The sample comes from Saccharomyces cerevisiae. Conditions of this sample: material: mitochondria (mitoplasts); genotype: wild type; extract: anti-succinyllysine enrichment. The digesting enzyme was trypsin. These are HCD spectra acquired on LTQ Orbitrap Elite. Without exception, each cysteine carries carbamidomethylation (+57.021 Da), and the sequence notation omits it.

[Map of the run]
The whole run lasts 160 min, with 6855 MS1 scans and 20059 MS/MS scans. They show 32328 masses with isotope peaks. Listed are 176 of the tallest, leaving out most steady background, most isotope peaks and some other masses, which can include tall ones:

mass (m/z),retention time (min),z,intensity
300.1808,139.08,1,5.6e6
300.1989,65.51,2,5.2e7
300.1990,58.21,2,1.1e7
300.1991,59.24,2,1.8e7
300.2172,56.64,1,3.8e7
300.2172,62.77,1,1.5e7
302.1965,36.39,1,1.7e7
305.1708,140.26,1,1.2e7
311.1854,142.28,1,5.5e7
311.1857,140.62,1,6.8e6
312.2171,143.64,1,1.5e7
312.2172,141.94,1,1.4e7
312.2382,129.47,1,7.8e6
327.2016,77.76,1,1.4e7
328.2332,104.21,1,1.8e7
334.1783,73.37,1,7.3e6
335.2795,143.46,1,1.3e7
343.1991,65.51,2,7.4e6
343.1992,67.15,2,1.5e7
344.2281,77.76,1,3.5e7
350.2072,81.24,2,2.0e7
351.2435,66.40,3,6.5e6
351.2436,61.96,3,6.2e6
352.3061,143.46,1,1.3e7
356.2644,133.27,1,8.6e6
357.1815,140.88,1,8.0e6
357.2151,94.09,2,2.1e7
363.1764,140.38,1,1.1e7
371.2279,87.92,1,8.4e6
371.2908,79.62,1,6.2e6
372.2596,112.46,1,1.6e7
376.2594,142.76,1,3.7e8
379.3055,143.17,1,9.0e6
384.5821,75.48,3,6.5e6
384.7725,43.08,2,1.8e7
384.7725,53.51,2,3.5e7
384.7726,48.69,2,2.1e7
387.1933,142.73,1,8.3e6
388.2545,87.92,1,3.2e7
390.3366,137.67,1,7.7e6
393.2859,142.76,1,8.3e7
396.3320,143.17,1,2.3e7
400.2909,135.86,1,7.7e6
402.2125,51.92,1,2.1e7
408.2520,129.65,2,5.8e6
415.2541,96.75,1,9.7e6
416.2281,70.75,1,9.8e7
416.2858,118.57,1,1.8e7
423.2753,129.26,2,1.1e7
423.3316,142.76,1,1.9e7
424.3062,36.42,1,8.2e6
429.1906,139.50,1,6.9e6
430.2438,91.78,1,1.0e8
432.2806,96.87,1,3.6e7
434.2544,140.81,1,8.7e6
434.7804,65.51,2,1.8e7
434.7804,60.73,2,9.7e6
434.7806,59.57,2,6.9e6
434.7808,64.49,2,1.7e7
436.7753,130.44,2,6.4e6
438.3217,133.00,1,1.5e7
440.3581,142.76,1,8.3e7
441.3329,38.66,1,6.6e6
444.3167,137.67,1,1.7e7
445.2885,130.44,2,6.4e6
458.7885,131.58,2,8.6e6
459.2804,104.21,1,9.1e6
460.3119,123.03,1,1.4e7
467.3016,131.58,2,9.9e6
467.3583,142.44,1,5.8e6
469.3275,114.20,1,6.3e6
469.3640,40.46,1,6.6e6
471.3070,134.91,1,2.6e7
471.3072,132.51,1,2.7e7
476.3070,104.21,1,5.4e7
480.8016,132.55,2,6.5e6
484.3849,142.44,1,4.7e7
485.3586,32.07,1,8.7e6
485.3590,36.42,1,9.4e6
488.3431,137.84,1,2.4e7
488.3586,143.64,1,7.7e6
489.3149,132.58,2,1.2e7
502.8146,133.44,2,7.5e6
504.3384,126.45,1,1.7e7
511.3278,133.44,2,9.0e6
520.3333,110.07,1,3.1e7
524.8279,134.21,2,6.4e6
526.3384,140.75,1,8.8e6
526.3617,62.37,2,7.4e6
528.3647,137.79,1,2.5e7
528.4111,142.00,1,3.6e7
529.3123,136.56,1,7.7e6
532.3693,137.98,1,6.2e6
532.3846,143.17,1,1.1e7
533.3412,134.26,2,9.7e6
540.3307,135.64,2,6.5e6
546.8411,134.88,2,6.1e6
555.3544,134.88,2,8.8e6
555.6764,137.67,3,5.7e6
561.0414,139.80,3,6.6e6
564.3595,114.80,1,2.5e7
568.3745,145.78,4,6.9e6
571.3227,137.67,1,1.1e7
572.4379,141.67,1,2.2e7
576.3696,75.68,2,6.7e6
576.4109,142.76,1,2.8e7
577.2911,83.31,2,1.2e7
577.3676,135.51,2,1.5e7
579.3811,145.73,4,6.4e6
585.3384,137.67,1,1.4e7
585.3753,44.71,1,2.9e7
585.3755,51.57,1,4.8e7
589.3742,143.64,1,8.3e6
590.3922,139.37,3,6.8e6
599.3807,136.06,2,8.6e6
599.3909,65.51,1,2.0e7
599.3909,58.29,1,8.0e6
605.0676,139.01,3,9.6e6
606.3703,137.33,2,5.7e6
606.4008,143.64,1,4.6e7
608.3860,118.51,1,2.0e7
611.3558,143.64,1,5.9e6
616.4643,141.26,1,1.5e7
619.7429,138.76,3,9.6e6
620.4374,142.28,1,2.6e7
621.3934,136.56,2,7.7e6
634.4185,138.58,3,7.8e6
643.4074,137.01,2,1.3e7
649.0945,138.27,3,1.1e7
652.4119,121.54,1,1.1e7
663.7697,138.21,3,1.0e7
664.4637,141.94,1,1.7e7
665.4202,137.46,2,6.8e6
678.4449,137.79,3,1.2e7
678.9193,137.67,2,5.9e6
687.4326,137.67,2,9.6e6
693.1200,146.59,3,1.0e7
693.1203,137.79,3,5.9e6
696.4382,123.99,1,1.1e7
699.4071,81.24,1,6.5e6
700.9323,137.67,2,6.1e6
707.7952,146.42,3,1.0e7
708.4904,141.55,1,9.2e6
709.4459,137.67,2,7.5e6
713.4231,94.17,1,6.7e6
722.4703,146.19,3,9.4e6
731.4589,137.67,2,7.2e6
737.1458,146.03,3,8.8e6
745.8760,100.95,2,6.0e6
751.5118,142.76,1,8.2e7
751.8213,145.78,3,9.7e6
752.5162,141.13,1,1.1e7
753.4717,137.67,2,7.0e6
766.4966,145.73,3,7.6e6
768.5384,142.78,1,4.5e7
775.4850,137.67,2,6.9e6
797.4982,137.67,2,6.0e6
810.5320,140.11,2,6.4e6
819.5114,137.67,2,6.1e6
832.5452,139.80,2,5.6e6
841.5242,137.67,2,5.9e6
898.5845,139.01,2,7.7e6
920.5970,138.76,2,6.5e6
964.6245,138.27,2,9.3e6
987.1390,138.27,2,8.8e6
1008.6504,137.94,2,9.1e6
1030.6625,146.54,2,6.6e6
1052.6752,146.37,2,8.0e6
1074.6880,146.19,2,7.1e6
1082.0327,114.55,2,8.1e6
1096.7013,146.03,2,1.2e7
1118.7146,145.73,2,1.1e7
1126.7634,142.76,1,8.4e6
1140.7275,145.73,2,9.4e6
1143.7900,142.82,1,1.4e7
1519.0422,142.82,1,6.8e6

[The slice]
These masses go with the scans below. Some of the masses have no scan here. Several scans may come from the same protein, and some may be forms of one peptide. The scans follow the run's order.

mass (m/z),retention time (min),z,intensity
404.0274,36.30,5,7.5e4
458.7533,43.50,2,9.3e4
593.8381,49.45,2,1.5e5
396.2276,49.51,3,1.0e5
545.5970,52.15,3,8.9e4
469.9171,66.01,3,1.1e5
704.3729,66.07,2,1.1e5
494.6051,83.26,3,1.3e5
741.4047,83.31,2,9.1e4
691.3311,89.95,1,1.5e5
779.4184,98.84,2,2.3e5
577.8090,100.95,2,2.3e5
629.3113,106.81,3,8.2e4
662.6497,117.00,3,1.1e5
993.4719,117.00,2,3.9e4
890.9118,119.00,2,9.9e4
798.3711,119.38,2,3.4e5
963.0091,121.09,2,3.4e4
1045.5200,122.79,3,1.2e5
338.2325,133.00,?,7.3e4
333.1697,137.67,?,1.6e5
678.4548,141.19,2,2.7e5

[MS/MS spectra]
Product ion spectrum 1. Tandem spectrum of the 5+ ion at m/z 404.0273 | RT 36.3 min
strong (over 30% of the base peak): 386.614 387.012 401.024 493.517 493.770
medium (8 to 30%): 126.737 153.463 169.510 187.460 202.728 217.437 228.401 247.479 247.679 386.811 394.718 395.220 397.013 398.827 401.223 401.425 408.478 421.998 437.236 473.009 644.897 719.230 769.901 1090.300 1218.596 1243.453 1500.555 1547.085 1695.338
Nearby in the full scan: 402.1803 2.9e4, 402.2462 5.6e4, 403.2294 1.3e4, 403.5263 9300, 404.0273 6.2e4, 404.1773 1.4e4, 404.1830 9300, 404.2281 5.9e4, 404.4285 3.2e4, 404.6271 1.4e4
Fragment annotation: nothing assigned
Likeliest peptide: unknown

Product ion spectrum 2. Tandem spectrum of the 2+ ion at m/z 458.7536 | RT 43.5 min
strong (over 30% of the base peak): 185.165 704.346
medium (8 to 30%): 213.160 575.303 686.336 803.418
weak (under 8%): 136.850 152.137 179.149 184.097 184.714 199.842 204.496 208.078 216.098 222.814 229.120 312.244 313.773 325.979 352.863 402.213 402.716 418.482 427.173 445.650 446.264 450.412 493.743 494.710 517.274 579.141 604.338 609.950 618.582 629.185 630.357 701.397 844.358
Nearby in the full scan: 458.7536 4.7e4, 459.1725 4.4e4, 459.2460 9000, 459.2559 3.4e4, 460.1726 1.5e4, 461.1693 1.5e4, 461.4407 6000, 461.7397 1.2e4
Fragment annotation: 446.26 -> y3 +AK[Succinyl]K, 575.30 -> y4 +E, 704.35 -> y5 +E, 803.42 -> y6 +V, 402.21 -> y6^2, 213.16 -> b2 +LV, 686.34 -> y5-H2O, 185.17 -> a2, 229.12 -> VE internal, 402.72 -> y6^2 M+1
Likeliest peptide: LVEEAK[Succinyl]K
Posterior probability: 0.70
Other candidates: LVEEAKK[Succinyl], probability 0.30
Too few site-determining ions to place the modification firmly.
From: ATP synthase subunit e, mitochondrial (TIM11, P81449)

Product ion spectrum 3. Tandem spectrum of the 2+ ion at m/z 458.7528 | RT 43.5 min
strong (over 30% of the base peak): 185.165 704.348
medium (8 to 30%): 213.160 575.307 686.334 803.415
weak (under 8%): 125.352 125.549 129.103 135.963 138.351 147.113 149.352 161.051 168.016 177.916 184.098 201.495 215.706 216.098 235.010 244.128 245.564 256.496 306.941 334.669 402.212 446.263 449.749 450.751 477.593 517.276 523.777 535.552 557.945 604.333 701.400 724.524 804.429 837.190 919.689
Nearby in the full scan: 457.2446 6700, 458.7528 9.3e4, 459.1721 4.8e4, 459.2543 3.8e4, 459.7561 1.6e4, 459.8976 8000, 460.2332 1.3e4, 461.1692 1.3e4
Fragment annotation: 147.11 -> y1 +K, 446.26 -> y3 +AK[Succinyl], 575.31 -> y4 +E, 704.35 -> y5 +E, 803.42 -> y6 +V, 402.21 -> y6^2, 213.16 -> b2 +LV, 129.10 -> y1-H2O, 686.33 -> y5-H2O, 185.17 -> a2, 449.75 -> precursor-H2O^2
Likeliest peptide: LVEEAK[Succinyl]K
Posterior probability: 0.98
From: ATP synthase subunit e, mitochondrial (TIM11, P81449)

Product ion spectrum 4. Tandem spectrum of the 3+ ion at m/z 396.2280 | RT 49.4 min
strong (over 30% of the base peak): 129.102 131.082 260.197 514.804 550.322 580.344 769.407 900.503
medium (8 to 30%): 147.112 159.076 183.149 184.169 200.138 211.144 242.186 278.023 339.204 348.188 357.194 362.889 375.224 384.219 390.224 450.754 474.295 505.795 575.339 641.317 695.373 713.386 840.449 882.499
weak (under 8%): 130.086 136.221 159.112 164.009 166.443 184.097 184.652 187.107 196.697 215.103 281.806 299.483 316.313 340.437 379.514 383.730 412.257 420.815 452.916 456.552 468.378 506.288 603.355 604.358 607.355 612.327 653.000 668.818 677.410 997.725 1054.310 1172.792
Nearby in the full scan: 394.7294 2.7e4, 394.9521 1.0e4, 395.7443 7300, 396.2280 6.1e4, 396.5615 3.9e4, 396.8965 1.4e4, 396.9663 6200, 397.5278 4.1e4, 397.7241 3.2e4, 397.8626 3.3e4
Fragment annotation: 147.11 -> y1 +K, 260.20 -> y2 +I, 375.22 -> y3 +D, 474.30 -> y4 +V, 575.34 -> y5 +T, 900.50 -> y7 +PK[Succinyl], 450.75 -> y7^2, 514.80 -> y8^2 +K, 550.32 -> y9^2 +A, 159.08 -> b2 +SA, 384.22 -> b4 +KP, 612.33 -> b5 +K[Succinyl], 713.39 -> b6 +T, 357.19 -> b6^2, 129.10 -> y1-H2O, 130.09 -> y1-NH3, 242.19 -> y2-H2O, 882.50 -> y7-H2O, 505.80 -> y8-H2O^2, 506.29 -> y8-NH3^2, 695.37 -> b6-H2O, 348.19 -> b6-H2O^2, 131.08 -> a2, 390.22 -> precursor-H2O^3, 187.11 -> VD-CO internal, 200.14 -> AK internal, 215.10 -> VD internal, 641.32 -> PK[Succinyl]TVD internal
Likeliest peptide: SAKPK[Succinyl]TVDIK
Posterior probability: 0.99
From: ATP synthase subunit K, mitochondrial (ATP19, P81451)

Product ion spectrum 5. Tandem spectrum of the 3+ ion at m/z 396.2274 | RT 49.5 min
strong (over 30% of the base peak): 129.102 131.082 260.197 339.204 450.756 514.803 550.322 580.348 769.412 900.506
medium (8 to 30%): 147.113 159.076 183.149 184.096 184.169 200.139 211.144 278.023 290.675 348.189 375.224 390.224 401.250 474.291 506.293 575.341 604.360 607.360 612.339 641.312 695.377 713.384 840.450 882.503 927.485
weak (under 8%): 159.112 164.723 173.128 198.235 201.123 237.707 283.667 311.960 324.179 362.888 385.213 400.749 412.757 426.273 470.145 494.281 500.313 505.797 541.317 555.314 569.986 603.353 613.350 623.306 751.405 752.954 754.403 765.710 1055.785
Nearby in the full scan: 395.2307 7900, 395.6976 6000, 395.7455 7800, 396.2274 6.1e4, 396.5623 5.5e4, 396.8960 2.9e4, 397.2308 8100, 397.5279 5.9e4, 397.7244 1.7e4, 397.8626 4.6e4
Same precursor as scan 4 and at about the same time. The peaks in common include that scan's y2, y3, y4, y5, y7, y7^2, y8^2 and y9^2.
Fragment annotation: 147.11 -> y1 +K, 260.20 -> y2 +I, 375.22 -> y3 +D, 474.29 -> y4 +V, 575.34 -> y5 +T, 900.51 -> y7 +PK[Succinyl], 450.76 -> y7^2, 514.80 -> y8^2 +K, 550.32 -> y9^2 +A, 159.08 -> b2 +SA, 612.34 -> b5 +KPK[Succinyl], 713.38 -> b6 +T, 927.49 -> b8 +VD, 129.10 -> y1-H2O, 505.80 -> y8-H2O^2, 506.29 -> y8-NH3^2, 541.32 -> y9-H2O^2, 695.38 -> b6-H2O, 348.19 -> b6-H2O^2, 131.08 -> a2, 390.22 -> precursor-H2O^3, 173.13 -> TV-CO internal, 200.14 -> AK internal, 201.12 -> TV internal, 555.31 -> KPK[Succinyl]T internal, 641.31 -> PK[Succinyl]TVD internal, 754.40 -> PK[Succinyl]TVDI internal
Likeliest peptide: SAKPK[Succinyl]TVDIK
Posterior probability: 0.99
From: ATP synthase subunit K, mitochondrial (ATP19, P81451)

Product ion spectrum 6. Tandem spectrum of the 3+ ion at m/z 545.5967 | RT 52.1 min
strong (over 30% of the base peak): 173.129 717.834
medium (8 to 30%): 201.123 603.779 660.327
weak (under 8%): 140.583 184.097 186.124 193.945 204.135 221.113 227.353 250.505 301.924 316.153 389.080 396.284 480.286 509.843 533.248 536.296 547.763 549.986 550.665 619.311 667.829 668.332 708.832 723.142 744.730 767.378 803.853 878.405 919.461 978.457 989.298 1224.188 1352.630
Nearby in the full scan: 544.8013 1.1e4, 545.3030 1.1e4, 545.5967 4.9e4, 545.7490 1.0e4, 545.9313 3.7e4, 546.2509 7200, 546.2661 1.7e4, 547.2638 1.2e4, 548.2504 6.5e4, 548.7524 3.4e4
Fragment annotation: 603.78 -> y9^2, 660.33 -> y10^2 +I, 717.83 -> y11^2 +D, 767.38 -> y12^2 +V, 201.12 -> b2 +TV, 316.15 -> b3 +D, 708.83 -> y11-H2O^2, 173.13 -> a2
Likeliest peptide: TVDIKTDNKDEEK[Succinyl]
Posterior probability: 0.55
Other candidates: TVDIK[Succinyl]TDNKDEEK, probability 0.30
Too few site-determining ions to place the modification firmly.
From: ATP synthase subunit K, mitochondrial (ATP19, P81451)

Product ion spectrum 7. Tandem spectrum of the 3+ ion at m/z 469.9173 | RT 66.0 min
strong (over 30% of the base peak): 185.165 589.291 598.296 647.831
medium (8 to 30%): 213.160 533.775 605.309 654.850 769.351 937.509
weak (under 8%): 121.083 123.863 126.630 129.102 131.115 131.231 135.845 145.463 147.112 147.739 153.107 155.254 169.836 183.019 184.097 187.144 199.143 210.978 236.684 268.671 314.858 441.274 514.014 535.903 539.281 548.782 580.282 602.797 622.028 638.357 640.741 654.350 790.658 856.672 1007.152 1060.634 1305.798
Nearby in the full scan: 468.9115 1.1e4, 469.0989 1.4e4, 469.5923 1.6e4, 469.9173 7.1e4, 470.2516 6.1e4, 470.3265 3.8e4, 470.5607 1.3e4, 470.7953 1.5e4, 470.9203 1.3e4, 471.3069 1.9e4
Against scan 3, this peptide measures about 491.24 Da heavier. Shared peaks include that scan's b2 and y1. Shifted by that mass, divided by the ion's charge: scan 3's y3 to 937.51 (y7 here), y6^2 to 647.83 (y10^2 here).
Fragment annotation: 147.11 -> y1 +K, 638.36 -> y5, 937.51 -> y7 +AK[Succinyl], 533.78 -> y8^2 +E, 598.30 -> y9^2 +E, 647.83 -> y10^2 +V, 213.16 -> b2 +LV, 129.10 -> y1-H2O, 589.29 -> y9-H2O^2, 185.17 -> a2
Likeliest peptide: LVEEAK[Succinyl]KEYAK
Posterior probability: 0.90
Other candidates: LVEEAKK[Succinyl]EYAK, probability 0.05
Too few site-determining ions to place the modification firmly.
From: ATP synthase subunit e, mitochondrial (TIM11, P81449)

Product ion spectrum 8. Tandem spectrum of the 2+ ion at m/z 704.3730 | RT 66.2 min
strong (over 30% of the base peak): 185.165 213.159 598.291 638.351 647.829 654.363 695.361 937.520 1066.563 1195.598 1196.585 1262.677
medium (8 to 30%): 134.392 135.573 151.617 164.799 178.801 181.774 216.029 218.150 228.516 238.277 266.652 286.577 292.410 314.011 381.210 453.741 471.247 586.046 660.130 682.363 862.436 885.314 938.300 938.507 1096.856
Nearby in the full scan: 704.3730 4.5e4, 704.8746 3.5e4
The same neutral mass as scan 7, at another charge and at about the same time. Recurring here: scan 7's b2, y5, y9^2 and y10^2.
Fragment annotation: 218.15 -> y2 +AK, 381.21 -> y3 +Y, 638.35 -> y5 +KE, 1195.60 -> y9, 598.29 -> y9^2, 647.83 -> y10^2 +V, 213.16 -> b2 +LV, 471.25 -> b4 +EE, 185.17 -> a2, 695.36 -> precursor-H2O^2
Likeliest peptide: LVEEAK[Succinyl]KEYAK
Posterior probability: 0.95
From: ATP synthase subunit e, mitochondrial (TIM11, P81449)

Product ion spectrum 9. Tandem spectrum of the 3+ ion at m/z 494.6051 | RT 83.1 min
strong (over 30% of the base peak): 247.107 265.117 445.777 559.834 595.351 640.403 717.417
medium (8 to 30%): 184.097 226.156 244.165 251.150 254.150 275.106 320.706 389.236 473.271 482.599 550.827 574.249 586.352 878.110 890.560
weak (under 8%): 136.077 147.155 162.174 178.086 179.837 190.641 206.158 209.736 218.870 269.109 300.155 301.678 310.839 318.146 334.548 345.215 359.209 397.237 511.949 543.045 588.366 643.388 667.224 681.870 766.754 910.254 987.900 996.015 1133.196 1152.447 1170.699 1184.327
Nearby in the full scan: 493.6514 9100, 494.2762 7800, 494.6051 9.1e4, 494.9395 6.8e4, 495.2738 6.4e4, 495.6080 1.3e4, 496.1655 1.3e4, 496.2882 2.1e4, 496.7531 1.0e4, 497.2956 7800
Fragment annotation: 244.17 -> y2 +PK, 345.22 -> y3 +T, 640.40 -> y6 +PVV, 320.71 -> y6^2, 389.24 -> y7^2 +H, 890.56 -> y8 +L, 445.78 -> y8^2, 559.83 -> y9^2 +K[Succinyl], 595.35 -> y10^2 +A, 397.24 -> y10^3, 226.16 -> y2-H2O, 550.83 -> y9-H2O^2, 586.35 -> y10-H2O^2, 275.11 -> b2-H2O, 574.25 -> b4-H2O, 265.12 -> a2, 251.15 -> LH internal, 300.16 -> AK[Succinyl] internal, 136.08 -> immonium Y
Likeliest peptide: EYAK[Succinyl]LHPVVTPK
Posterior probability: 0.99
From: ATP synthase subunit e, mitochondrial (TIM11, P81449)

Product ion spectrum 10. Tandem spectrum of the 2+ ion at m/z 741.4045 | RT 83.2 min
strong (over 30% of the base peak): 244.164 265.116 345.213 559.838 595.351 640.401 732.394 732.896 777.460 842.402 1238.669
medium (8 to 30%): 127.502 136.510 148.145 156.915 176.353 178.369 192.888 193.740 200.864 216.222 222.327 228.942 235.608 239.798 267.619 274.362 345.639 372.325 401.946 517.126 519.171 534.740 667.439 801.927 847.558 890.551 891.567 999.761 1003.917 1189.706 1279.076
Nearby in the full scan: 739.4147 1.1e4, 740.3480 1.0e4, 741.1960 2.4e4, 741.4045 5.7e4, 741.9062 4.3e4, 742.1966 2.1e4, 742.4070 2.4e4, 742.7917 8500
Same neutral mass as scan 9, at another charge and at about the same time. The peaks in common include that scan's y2, y3, y6, y8 and y10^2.
Fragment annotation: 244.16 -> y2 +PK, 345.21 -> y3 +T, 640.40 -> y6 +PVV, 777.46 -> y7 +H, 890.55 -> y8 +L, 595.35 -> y10^2 +AK[Succinyl], 842.40 -> b6, 265.12 -> a2, 732.39 -> precursor-H2O^2, 732.90 -> precursor-NH3^2
Likeliest peptide: EYAK[Succinyl]LHPVVTPK
Posterior probability: 0.99
From: ATP synthase subunit e, mitochondrial (TIM11, P81449)

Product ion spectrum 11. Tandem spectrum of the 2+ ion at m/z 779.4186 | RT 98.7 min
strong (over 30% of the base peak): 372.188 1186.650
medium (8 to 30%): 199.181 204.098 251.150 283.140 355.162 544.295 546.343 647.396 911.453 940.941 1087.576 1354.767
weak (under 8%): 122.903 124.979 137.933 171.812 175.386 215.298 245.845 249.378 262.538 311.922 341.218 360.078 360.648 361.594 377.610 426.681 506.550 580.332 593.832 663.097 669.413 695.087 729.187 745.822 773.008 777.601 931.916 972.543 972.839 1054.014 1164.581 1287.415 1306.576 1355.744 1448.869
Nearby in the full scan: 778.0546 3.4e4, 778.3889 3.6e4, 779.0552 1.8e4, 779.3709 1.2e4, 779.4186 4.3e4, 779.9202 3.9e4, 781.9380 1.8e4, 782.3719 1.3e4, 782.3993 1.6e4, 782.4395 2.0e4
Fragment annotation: 204.10 -> y2 +NA, 372.19 -> y4 +PA, 911.45 -> y8, 251.15 -> b2 +LH, 546.34 -> b5 +PVV, 647.40 -> b6 +T, 972.54 -> b8 +PK[Succinyl], 1087.58 -> b9 +D, 544.30 -> b9^2, 1186.65 -> b10 +V, 593.83 -> b10^2, 355.16 -> y4-NH3, 283.14 -> PAN internal
Likeliest peptide: LHPVVTPK[Succinyl]DVPANA
Posterior probability: 0.90
From: ATP synthase subunit e, mitochondrial (TIM11, P81449)

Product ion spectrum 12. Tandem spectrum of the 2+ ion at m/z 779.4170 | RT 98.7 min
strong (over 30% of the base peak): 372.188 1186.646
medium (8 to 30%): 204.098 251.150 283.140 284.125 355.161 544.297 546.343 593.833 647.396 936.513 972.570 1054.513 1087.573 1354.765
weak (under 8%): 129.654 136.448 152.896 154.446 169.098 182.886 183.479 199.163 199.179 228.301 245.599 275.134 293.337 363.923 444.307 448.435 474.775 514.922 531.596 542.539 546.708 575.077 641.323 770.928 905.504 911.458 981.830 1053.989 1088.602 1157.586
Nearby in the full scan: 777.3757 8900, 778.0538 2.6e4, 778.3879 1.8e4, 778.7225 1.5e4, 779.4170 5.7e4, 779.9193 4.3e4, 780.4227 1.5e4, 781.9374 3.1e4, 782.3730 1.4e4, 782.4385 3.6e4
Same precursor as scan 11 and at about the same time. The peaks in common include scan 11's b6, b9, b9^2, b10, b10^2, y2, y4 and y8.
Fragment annotation: 204.10 -> y2 +NA, 275.13 -> y3 +A, 372.19 -> y4 +P, 911.46 -> y8, 251.15 -> b2 +LH, 546.34 -> b5 +PVV, 647.40 -> b6 +T, 972.57 -> b8 +PK[Succinyl], 1087.57 -> b9 +D, 544.30 -> b9^2, 1186.65 -> b10 +V, 593.83 -> b10^2, 355.16 -> y4-NH3, 169.10 -> PA internal, 283.14 -> PAN internal
Likeliest peptide: LHPVVTPK[Succinyl]DVPANA
Posterior probability: 0.90
From: ATP synthase subunit e, mitochondrial (TIM11, P81449)

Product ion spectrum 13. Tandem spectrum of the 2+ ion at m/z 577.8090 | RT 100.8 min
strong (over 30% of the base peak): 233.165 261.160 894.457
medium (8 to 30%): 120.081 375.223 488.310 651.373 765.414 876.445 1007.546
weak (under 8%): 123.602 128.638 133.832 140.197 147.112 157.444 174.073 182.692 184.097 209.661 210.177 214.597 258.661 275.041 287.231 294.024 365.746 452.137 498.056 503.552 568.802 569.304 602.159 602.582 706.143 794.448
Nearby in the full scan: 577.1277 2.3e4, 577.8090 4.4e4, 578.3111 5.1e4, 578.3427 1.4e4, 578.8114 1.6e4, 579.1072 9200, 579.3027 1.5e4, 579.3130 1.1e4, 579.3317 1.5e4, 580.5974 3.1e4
Fragment annotation: 147.11 -> y1 +K, 375.22 -> y2 +K[Succinyl], 488.31 -> y3 +L, 651.37 -> y4 +Y, 765.41 -> y5 +N, 894.46 -> y6 +E, 1007.55 -> y7 +I, 261.16 -> b2 +FI, 876.45 -> y6-H2O, 233.17 -> a2, 568.80 -> precursor-H2O^2, 569.30 -> precursor-NH3^2, 120.08 -> immonium F
Likeliest peptide: FIENYLK[Succinyl]K
Posterior probability: 0.95
From: ATP synthase subunit K, mitochondrial (ATP19, P81451)

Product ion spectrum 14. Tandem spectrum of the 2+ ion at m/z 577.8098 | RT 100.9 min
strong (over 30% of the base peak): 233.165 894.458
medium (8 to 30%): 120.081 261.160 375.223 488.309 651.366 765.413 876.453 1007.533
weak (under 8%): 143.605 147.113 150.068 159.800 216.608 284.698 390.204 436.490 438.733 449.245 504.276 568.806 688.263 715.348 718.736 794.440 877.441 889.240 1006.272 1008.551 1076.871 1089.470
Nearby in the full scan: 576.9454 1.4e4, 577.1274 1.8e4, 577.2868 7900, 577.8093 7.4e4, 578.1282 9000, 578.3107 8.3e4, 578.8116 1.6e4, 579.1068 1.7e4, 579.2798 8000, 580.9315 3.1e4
The same precursor as scan 13 and at about the same time. The peaks in common include that scan's b2, y1, y2, y3, y4, y5, y6 and y7.
Fragment annotation: 147.11 -> y1 +K, 375.22 -> y2 +K[Succinyl], 488.31 -> y3 +L, 651.37 -> y4 +Y, 765.41 -> y5 +N, 894.46 -> y6 +E, 1007.53 -> y7 +I, 504.28 -> y7^2, 261.16 -> b2 +FI, 390.20 -> b3 +E, 876.45 -> y6-H2O, 877.44 -> y6-NH3, 438.73 -> y6-H2O^2, 233.17 -> a2, 568.81 -> precursor-H2O^2, 120.08 -> immonium F
Likeliest peptide: FIENYLK[Succinyl]K
Posterior probability: 0.95
From: ATP synthase subunit K, mitochondrial (ATP19, P81451)

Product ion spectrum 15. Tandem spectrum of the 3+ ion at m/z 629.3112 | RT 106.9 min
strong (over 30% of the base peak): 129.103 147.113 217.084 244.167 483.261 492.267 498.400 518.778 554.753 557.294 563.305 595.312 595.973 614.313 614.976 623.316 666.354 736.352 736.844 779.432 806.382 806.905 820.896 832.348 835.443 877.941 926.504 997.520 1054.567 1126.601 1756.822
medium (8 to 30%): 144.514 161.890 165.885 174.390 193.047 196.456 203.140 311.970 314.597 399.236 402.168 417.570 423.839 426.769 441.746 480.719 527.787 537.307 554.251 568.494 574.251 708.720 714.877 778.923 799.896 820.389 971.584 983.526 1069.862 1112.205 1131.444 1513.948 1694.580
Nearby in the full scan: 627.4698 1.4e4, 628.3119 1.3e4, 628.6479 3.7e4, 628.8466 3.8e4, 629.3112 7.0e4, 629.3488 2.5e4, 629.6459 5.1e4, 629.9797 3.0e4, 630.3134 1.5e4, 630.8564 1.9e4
Fragment annotation: 147.11 -> y1 +K, 537.31 -> y4 +NYL, 666.35 -> y5 +E, 779.43 -> y6 +I, 926.50 -> y7 +F, 835.44 -> y13^2, 557.29 -> y13^3, 217.08 -> b2 +TD, 574.25 -> b5 +NKD, 832.35 -> b7 +EE, 480.72 -> b8^2 +K, 554.25 -> b9^2 +F, 129.10 -> y1-H2O, 623.32 -> precursor-H2O^3
Likeliest peptide: TDNKDEEKFIENYLK
Posterior probability: 0.99
From: ATP synthase subunit K, mitochondrial (ATP19, P81451)

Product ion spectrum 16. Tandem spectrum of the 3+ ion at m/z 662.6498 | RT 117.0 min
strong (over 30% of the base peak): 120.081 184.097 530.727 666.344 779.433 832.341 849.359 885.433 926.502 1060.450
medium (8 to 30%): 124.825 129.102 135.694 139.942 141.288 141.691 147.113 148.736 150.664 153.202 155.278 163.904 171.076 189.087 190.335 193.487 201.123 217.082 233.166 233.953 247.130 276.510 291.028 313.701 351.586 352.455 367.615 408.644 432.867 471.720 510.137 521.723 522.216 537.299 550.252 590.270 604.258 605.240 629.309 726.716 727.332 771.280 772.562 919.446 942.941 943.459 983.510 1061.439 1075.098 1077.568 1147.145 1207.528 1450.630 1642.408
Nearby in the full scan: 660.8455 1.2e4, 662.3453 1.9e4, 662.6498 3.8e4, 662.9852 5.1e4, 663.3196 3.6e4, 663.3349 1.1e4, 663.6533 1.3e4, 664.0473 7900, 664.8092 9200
Against scan 15, the neutral mass is about 100.02 Da heavier. The peaks in common include that scan's b2, b7, y1, y4, y5, y6 and y7. Moved by the same mass, divided by the ion's charge: that scan's b8^2 to 530.73, b9^2 to 604.26, y13^2 to 885.43.
Fragment annotation: 147.11 -> y1 +K, 537.30 -> y4 +NYL, 666.34 -> y5 +E, 779.43 -> y6 +I, 926.50 -> y7 +F, 885.43 -> y13^2, 942.94 -> y14^2 +D, 217.08 -> b2 +TD, 832.34 -> b7, 1060.45 -> b8 +K[Succinyl], 530.73 -> b8^2, 1207.53 -> b9 +F, 604.26 -> b9^2, 129.10 -> y1-H2O, 521.72 -> b8-H2O^2, 522.22 -> b8-NH3^2, 189.09 -> a2, 120.08 -> immonium F
Likeliest peptide: TDNKDEEK[Succinyl]FIENYLK
Posterior probability: 0.99
From: ATP synthase subunit K, mitochondrial (ATP19, P81451)

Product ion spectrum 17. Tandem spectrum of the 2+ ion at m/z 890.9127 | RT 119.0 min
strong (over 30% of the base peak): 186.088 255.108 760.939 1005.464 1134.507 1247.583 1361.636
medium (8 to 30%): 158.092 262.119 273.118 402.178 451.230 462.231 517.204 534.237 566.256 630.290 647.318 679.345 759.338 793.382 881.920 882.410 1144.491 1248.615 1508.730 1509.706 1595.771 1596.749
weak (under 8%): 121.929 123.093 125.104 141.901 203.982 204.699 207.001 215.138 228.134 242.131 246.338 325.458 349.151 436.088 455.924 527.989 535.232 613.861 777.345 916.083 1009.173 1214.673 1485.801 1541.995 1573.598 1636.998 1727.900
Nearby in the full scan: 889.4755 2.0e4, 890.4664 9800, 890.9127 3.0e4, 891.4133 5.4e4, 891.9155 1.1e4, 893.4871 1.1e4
Fragment annotation: 451.23 -> y3 +FER, 566.26 -> y4 +D, 679.35 -> y5 +I, 793.38 -> y6 +N, 1005.46 -> y8 +DP, 1134.51 -> y9 +E, 1247.58 -> y10 +L, 1361.64 -> y11 +N, 1508.73 -> y12 +F, 186.09 -> b2 +NA, 273.12 -> b3 +S, 534.24 -> b5 +FN, 647.32 -> b6 +L, 255.11 -> b3-H2O, 402.18 -> b4-H2O, 517.20 -> b5-NH3, 630.29 -> b6-NH3, 759.34 -> b7-NH3, 158.09 -> a2, 881.92 -> precursor-H2O^2, 882.41 -> precursor-NH3^2, 228.13 -> NL internal, 262.12 -> FN internal, 349.15 -> SFN internal
Likeliest peptide: NASFNLEDPNIDFER
Posterior probability: 0.98
From: ATP synthase subunit e, mitochondrial (TIM11, P81449)

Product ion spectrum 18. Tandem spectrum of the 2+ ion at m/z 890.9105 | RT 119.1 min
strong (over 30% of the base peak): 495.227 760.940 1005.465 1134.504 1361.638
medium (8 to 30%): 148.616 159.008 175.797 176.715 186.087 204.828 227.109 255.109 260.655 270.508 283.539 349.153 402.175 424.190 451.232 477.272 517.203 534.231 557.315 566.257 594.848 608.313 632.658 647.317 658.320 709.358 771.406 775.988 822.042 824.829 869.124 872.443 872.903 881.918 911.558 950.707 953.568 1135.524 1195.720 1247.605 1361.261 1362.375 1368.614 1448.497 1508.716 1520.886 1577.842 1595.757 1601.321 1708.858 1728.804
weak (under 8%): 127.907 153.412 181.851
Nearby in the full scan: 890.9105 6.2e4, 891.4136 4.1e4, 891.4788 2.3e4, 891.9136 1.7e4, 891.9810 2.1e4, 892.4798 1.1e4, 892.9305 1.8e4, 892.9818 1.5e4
The same precursor as scan 17 and at about the same time. Shared peaks include that scan's b6, y3, y4, y8, y9, y10, y11 and y12.
Fragment annotation: 451.23 -> y3 +FER, 566.26 -> y4 +D, 1005.47 -> y8, 1134.50 -> y9 +E, 1247.61 -> y10 +L, 1361.64 -> y11 +N, 1508.72 -> y12 +F, 1595.76 -> y13 +S, 186.09 -> b2 +NA, 534.23 -> b5 +SFN, 647.32 -> b6 +L, 872.44 -> y7-H2O, 255.11 -> b3-H2O, 402.18 -> b4-H2O, 517.20 -> b5-NH3, 881.92 -> precursor-H2O^2, 349.15 -> SFN internal
Likeliest peptide: NASFNLEDPNIDFER
Posterior probability: 0.99
From: ATP synthase subunit e, mitochondrial (TIM11, P81449)

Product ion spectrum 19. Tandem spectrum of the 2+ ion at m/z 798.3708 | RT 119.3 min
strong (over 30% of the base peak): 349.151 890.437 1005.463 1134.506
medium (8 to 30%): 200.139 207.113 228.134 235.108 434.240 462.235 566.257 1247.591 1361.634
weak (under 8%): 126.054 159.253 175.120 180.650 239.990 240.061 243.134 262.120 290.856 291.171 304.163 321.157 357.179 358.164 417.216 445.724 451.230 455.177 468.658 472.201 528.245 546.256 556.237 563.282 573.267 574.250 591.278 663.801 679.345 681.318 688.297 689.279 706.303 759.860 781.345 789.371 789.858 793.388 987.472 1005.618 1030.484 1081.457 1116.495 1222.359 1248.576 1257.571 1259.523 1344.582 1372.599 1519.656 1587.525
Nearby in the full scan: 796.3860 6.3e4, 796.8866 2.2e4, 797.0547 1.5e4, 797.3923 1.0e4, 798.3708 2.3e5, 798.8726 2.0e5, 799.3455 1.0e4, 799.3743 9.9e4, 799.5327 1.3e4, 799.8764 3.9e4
Relative to scan 18, the neutral mass is about 185.08 Da lighter. The peaks in common include that scan's y3, y4, y8, y9, y10 and y11. Shifted by that mass: that scan's b5 to 349.15 (b3 here), b6 to 462.24 (b4 here).
Fragment annotation: 175.12 -> y1 +R, 304.16 -> y2 +E, 451.23 -> y3 +F, 566.26 -> y4 +D, 679.35 -> y5 +I, 793.39 -> y6 +N, 890.44 -> y7 +P, 445.72 -> y7^2, 1005.46 -> y8 +D, 1134.51 -> y9 +E, 1247.59 -> y10 +L, 1361.63 -> y11 +N, 681.32 -> y11^2, 235.11 -> b2 +SF, 349.15 -> b3 +N, 462.24 -> b4 +L, 591.28 -> b5 +E, 706.30 -> b6 +D, 1030.48 -> b9 +PNI, 1116.50 -> y9-H2O, 573.27 -> b5-H2O, 574.25 -> b5-NH3, 688.30 -> b6-H2O, 689.28 -> b6-NH3, 207.11 -> a2, 321.16 -> a3, 434.24 -> a4, 563.28 -> a5, 789.37 -> precursor-H2O^2, 789.86 -> precursor-NH3^2, 200.14 -> NL-CO internal, 228.13 -> NL internal, 243.13 -> LE internal, 262.12 -> FN internal, 357.18 -> NLE internal, 358.16 -> LED internal, 472.20 -> NLED internal
Likeliest peptide: SFNLEDPNIDFER
Posterior probability: 0.99
From: ATP synthase subunit e, mitochondrial (TIM11, P81449)

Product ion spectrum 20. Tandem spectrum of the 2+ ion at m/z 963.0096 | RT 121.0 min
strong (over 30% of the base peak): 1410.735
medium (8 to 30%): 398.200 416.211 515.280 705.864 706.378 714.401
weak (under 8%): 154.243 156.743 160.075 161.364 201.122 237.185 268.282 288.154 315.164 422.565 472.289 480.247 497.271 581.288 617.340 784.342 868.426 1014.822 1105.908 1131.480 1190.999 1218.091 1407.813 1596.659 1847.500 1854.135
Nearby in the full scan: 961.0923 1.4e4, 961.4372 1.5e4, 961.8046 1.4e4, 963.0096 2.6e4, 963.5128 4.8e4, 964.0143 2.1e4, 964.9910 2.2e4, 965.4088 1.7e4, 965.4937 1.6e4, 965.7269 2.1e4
Fragment annotation: 617.34 -> y4, 714.40 -> y5 +P, 1410.74 -> y11, 705.86 -> y11^2, 201.12 -> b2 +SL, 288.15 -> b3 +S, 416.21 -> b4 +Q, 515.28 -> b5 +V, 398.20 -> b4-H2O, 497.27 -> b5-H2O, 315.16 -> SQV internal
Likeliest peptide: SLSQVPEDEILPELK[Succinyl]K
Posterior probability: 0.85
From: Small ribosomal subunit protein uS2m (MRP4, P32902)

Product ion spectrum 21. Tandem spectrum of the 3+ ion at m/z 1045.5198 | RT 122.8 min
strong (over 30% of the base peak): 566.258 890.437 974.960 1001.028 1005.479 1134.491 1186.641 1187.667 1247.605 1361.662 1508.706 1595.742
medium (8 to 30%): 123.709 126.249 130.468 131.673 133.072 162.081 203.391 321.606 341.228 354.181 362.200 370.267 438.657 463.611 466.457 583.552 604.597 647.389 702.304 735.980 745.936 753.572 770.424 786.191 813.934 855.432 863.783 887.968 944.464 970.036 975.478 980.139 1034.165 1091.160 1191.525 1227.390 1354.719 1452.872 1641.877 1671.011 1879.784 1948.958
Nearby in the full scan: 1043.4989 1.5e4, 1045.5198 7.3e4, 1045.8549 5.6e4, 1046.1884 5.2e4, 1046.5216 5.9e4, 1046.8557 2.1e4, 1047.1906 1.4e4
Compared with scan 17, the neutral mass is about 1353.73 Da heavier. The peaks in common include scan 17's y4, y8, y9, y10 and y12.
Fragment annotation: 566.26 -> y4, 890.44 -> y7 +PNI, 1005.48 -> y8 +D, 1134.49 -> y9 +E, 1247.61 -> y10 +L, 1508.71 -> y12 +FN, 1595.74 -> y13 +S, 974.96 -> y17^2, 647.39 -> b6, 1186.64 -> b10, 1354.72 -> b12 +PA, 770.42 -> b14^2 +NA, 813.93 -> b15^2 +S, 1001.03 -> b18^2 +FNL, 354.18 -> PANA internal
Likeliest peptide: LHPVVTPK[Succinyl]DVPANASFNLEDPNIDFER
Posterior probability: 0.90
From: ATP synthase subunit e, mitochondrial (TIM11, P81449)

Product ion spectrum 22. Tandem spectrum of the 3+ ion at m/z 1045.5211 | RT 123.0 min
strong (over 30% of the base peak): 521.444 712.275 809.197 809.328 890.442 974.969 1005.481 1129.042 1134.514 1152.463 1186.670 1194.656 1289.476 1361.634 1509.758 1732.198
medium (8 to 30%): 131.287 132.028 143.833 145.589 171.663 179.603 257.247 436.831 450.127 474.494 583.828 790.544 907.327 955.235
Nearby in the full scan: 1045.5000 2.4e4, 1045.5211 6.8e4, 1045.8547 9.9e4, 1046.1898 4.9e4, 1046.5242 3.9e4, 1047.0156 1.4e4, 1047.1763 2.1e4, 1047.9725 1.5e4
The same precursor as scan 21 and at about the same time. Shared peaks include scan 21's y7, y8, y9 and y17^2.
Fragment annotation: 890.44 -> y7, 1005.48 -> y8 +D, 1134.51 -> y9 +E, 1361.63 -> y11 +NL, 974.97 -> y17^2, 1186.67 -> b10
Likeliest peptide: LHPVVTPK[Succinyl]DVPANASFNLEDPNIDFER
Posterior probability: 0.60
From: ATP synthase subunit e, mitochondrial (TIM11, P81449), if the peptide is right

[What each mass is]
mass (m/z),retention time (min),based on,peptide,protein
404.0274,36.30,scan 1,unlabelled,-
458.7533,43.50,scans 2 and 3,LVEEAK[Succinyl]K,TIM11
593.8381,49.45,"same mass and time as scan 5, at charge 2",SAKPK[Succinyl]TVDIK,ATP19
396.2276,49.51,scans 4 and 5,SAKPK[Succinyl]TVDIK,ATP19
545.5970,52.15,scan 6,TVDIKTDNKDEEK[Succinyl] (site uncertain),ATP19
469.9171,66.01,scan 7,LVEEAK[Succinyl]KEYAK (site uncertain),TIM11
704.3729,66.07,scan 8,LVEEAK[Succinyl]KEYAK,TIM11
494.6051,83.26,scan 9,EYAK[Succinyl]LHPVVTPK,TIM11
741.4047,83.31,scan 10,EYAK[Succinyl]LHPVVTPK,TIM11
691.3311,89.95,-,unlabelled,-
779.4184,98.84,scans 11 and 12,LHPVVTPK[Succinyl]DVPANA,TIM11
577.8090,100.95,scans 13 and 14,FIENYLK[Succinyl]K,ATP19
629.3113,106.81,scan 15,TDNKDEEKFIENYLK,ATP19
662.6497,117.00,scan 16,TDNKDEEK[Succinyl]FIENYLK,ATP19
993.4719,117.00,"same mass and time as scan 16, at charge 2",TDNKDEEK[Succinyl]FIENYLK,ATP19
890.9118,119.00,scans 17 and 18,NASFNLEDPNIDFER,TIM11
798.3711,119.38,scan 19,SFNLEDPNIDFER,TIM11
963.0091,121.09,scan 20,SLSQVPEDEILPELK[Succinyl]K,MRP4
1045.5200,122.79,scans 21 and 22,LHPVVTPK[Succinyl]DVPANASFNLEDPNIDFER,TIM11
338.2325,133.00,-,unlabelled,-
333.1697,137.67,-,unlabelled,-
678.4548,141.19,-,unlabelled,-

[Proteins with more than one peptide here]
- Scans 2, 3, 7, 8, 9, 10, 11, 12, 17, 18, 19 and 21: 7 peptides of ATP synthase subunit e, mitochondrial (TIM11, P81449). These scans cover residues 45-82 of its 96 residues. Scan 22 may belong here too.
- Scans 4, 5, 6, 13, 14, 15 and 16: 4 peptides of ATP synthase subunit K, mitochondrial (ATP19, P81451). These scans cover residues 36-61 of its 68 residues.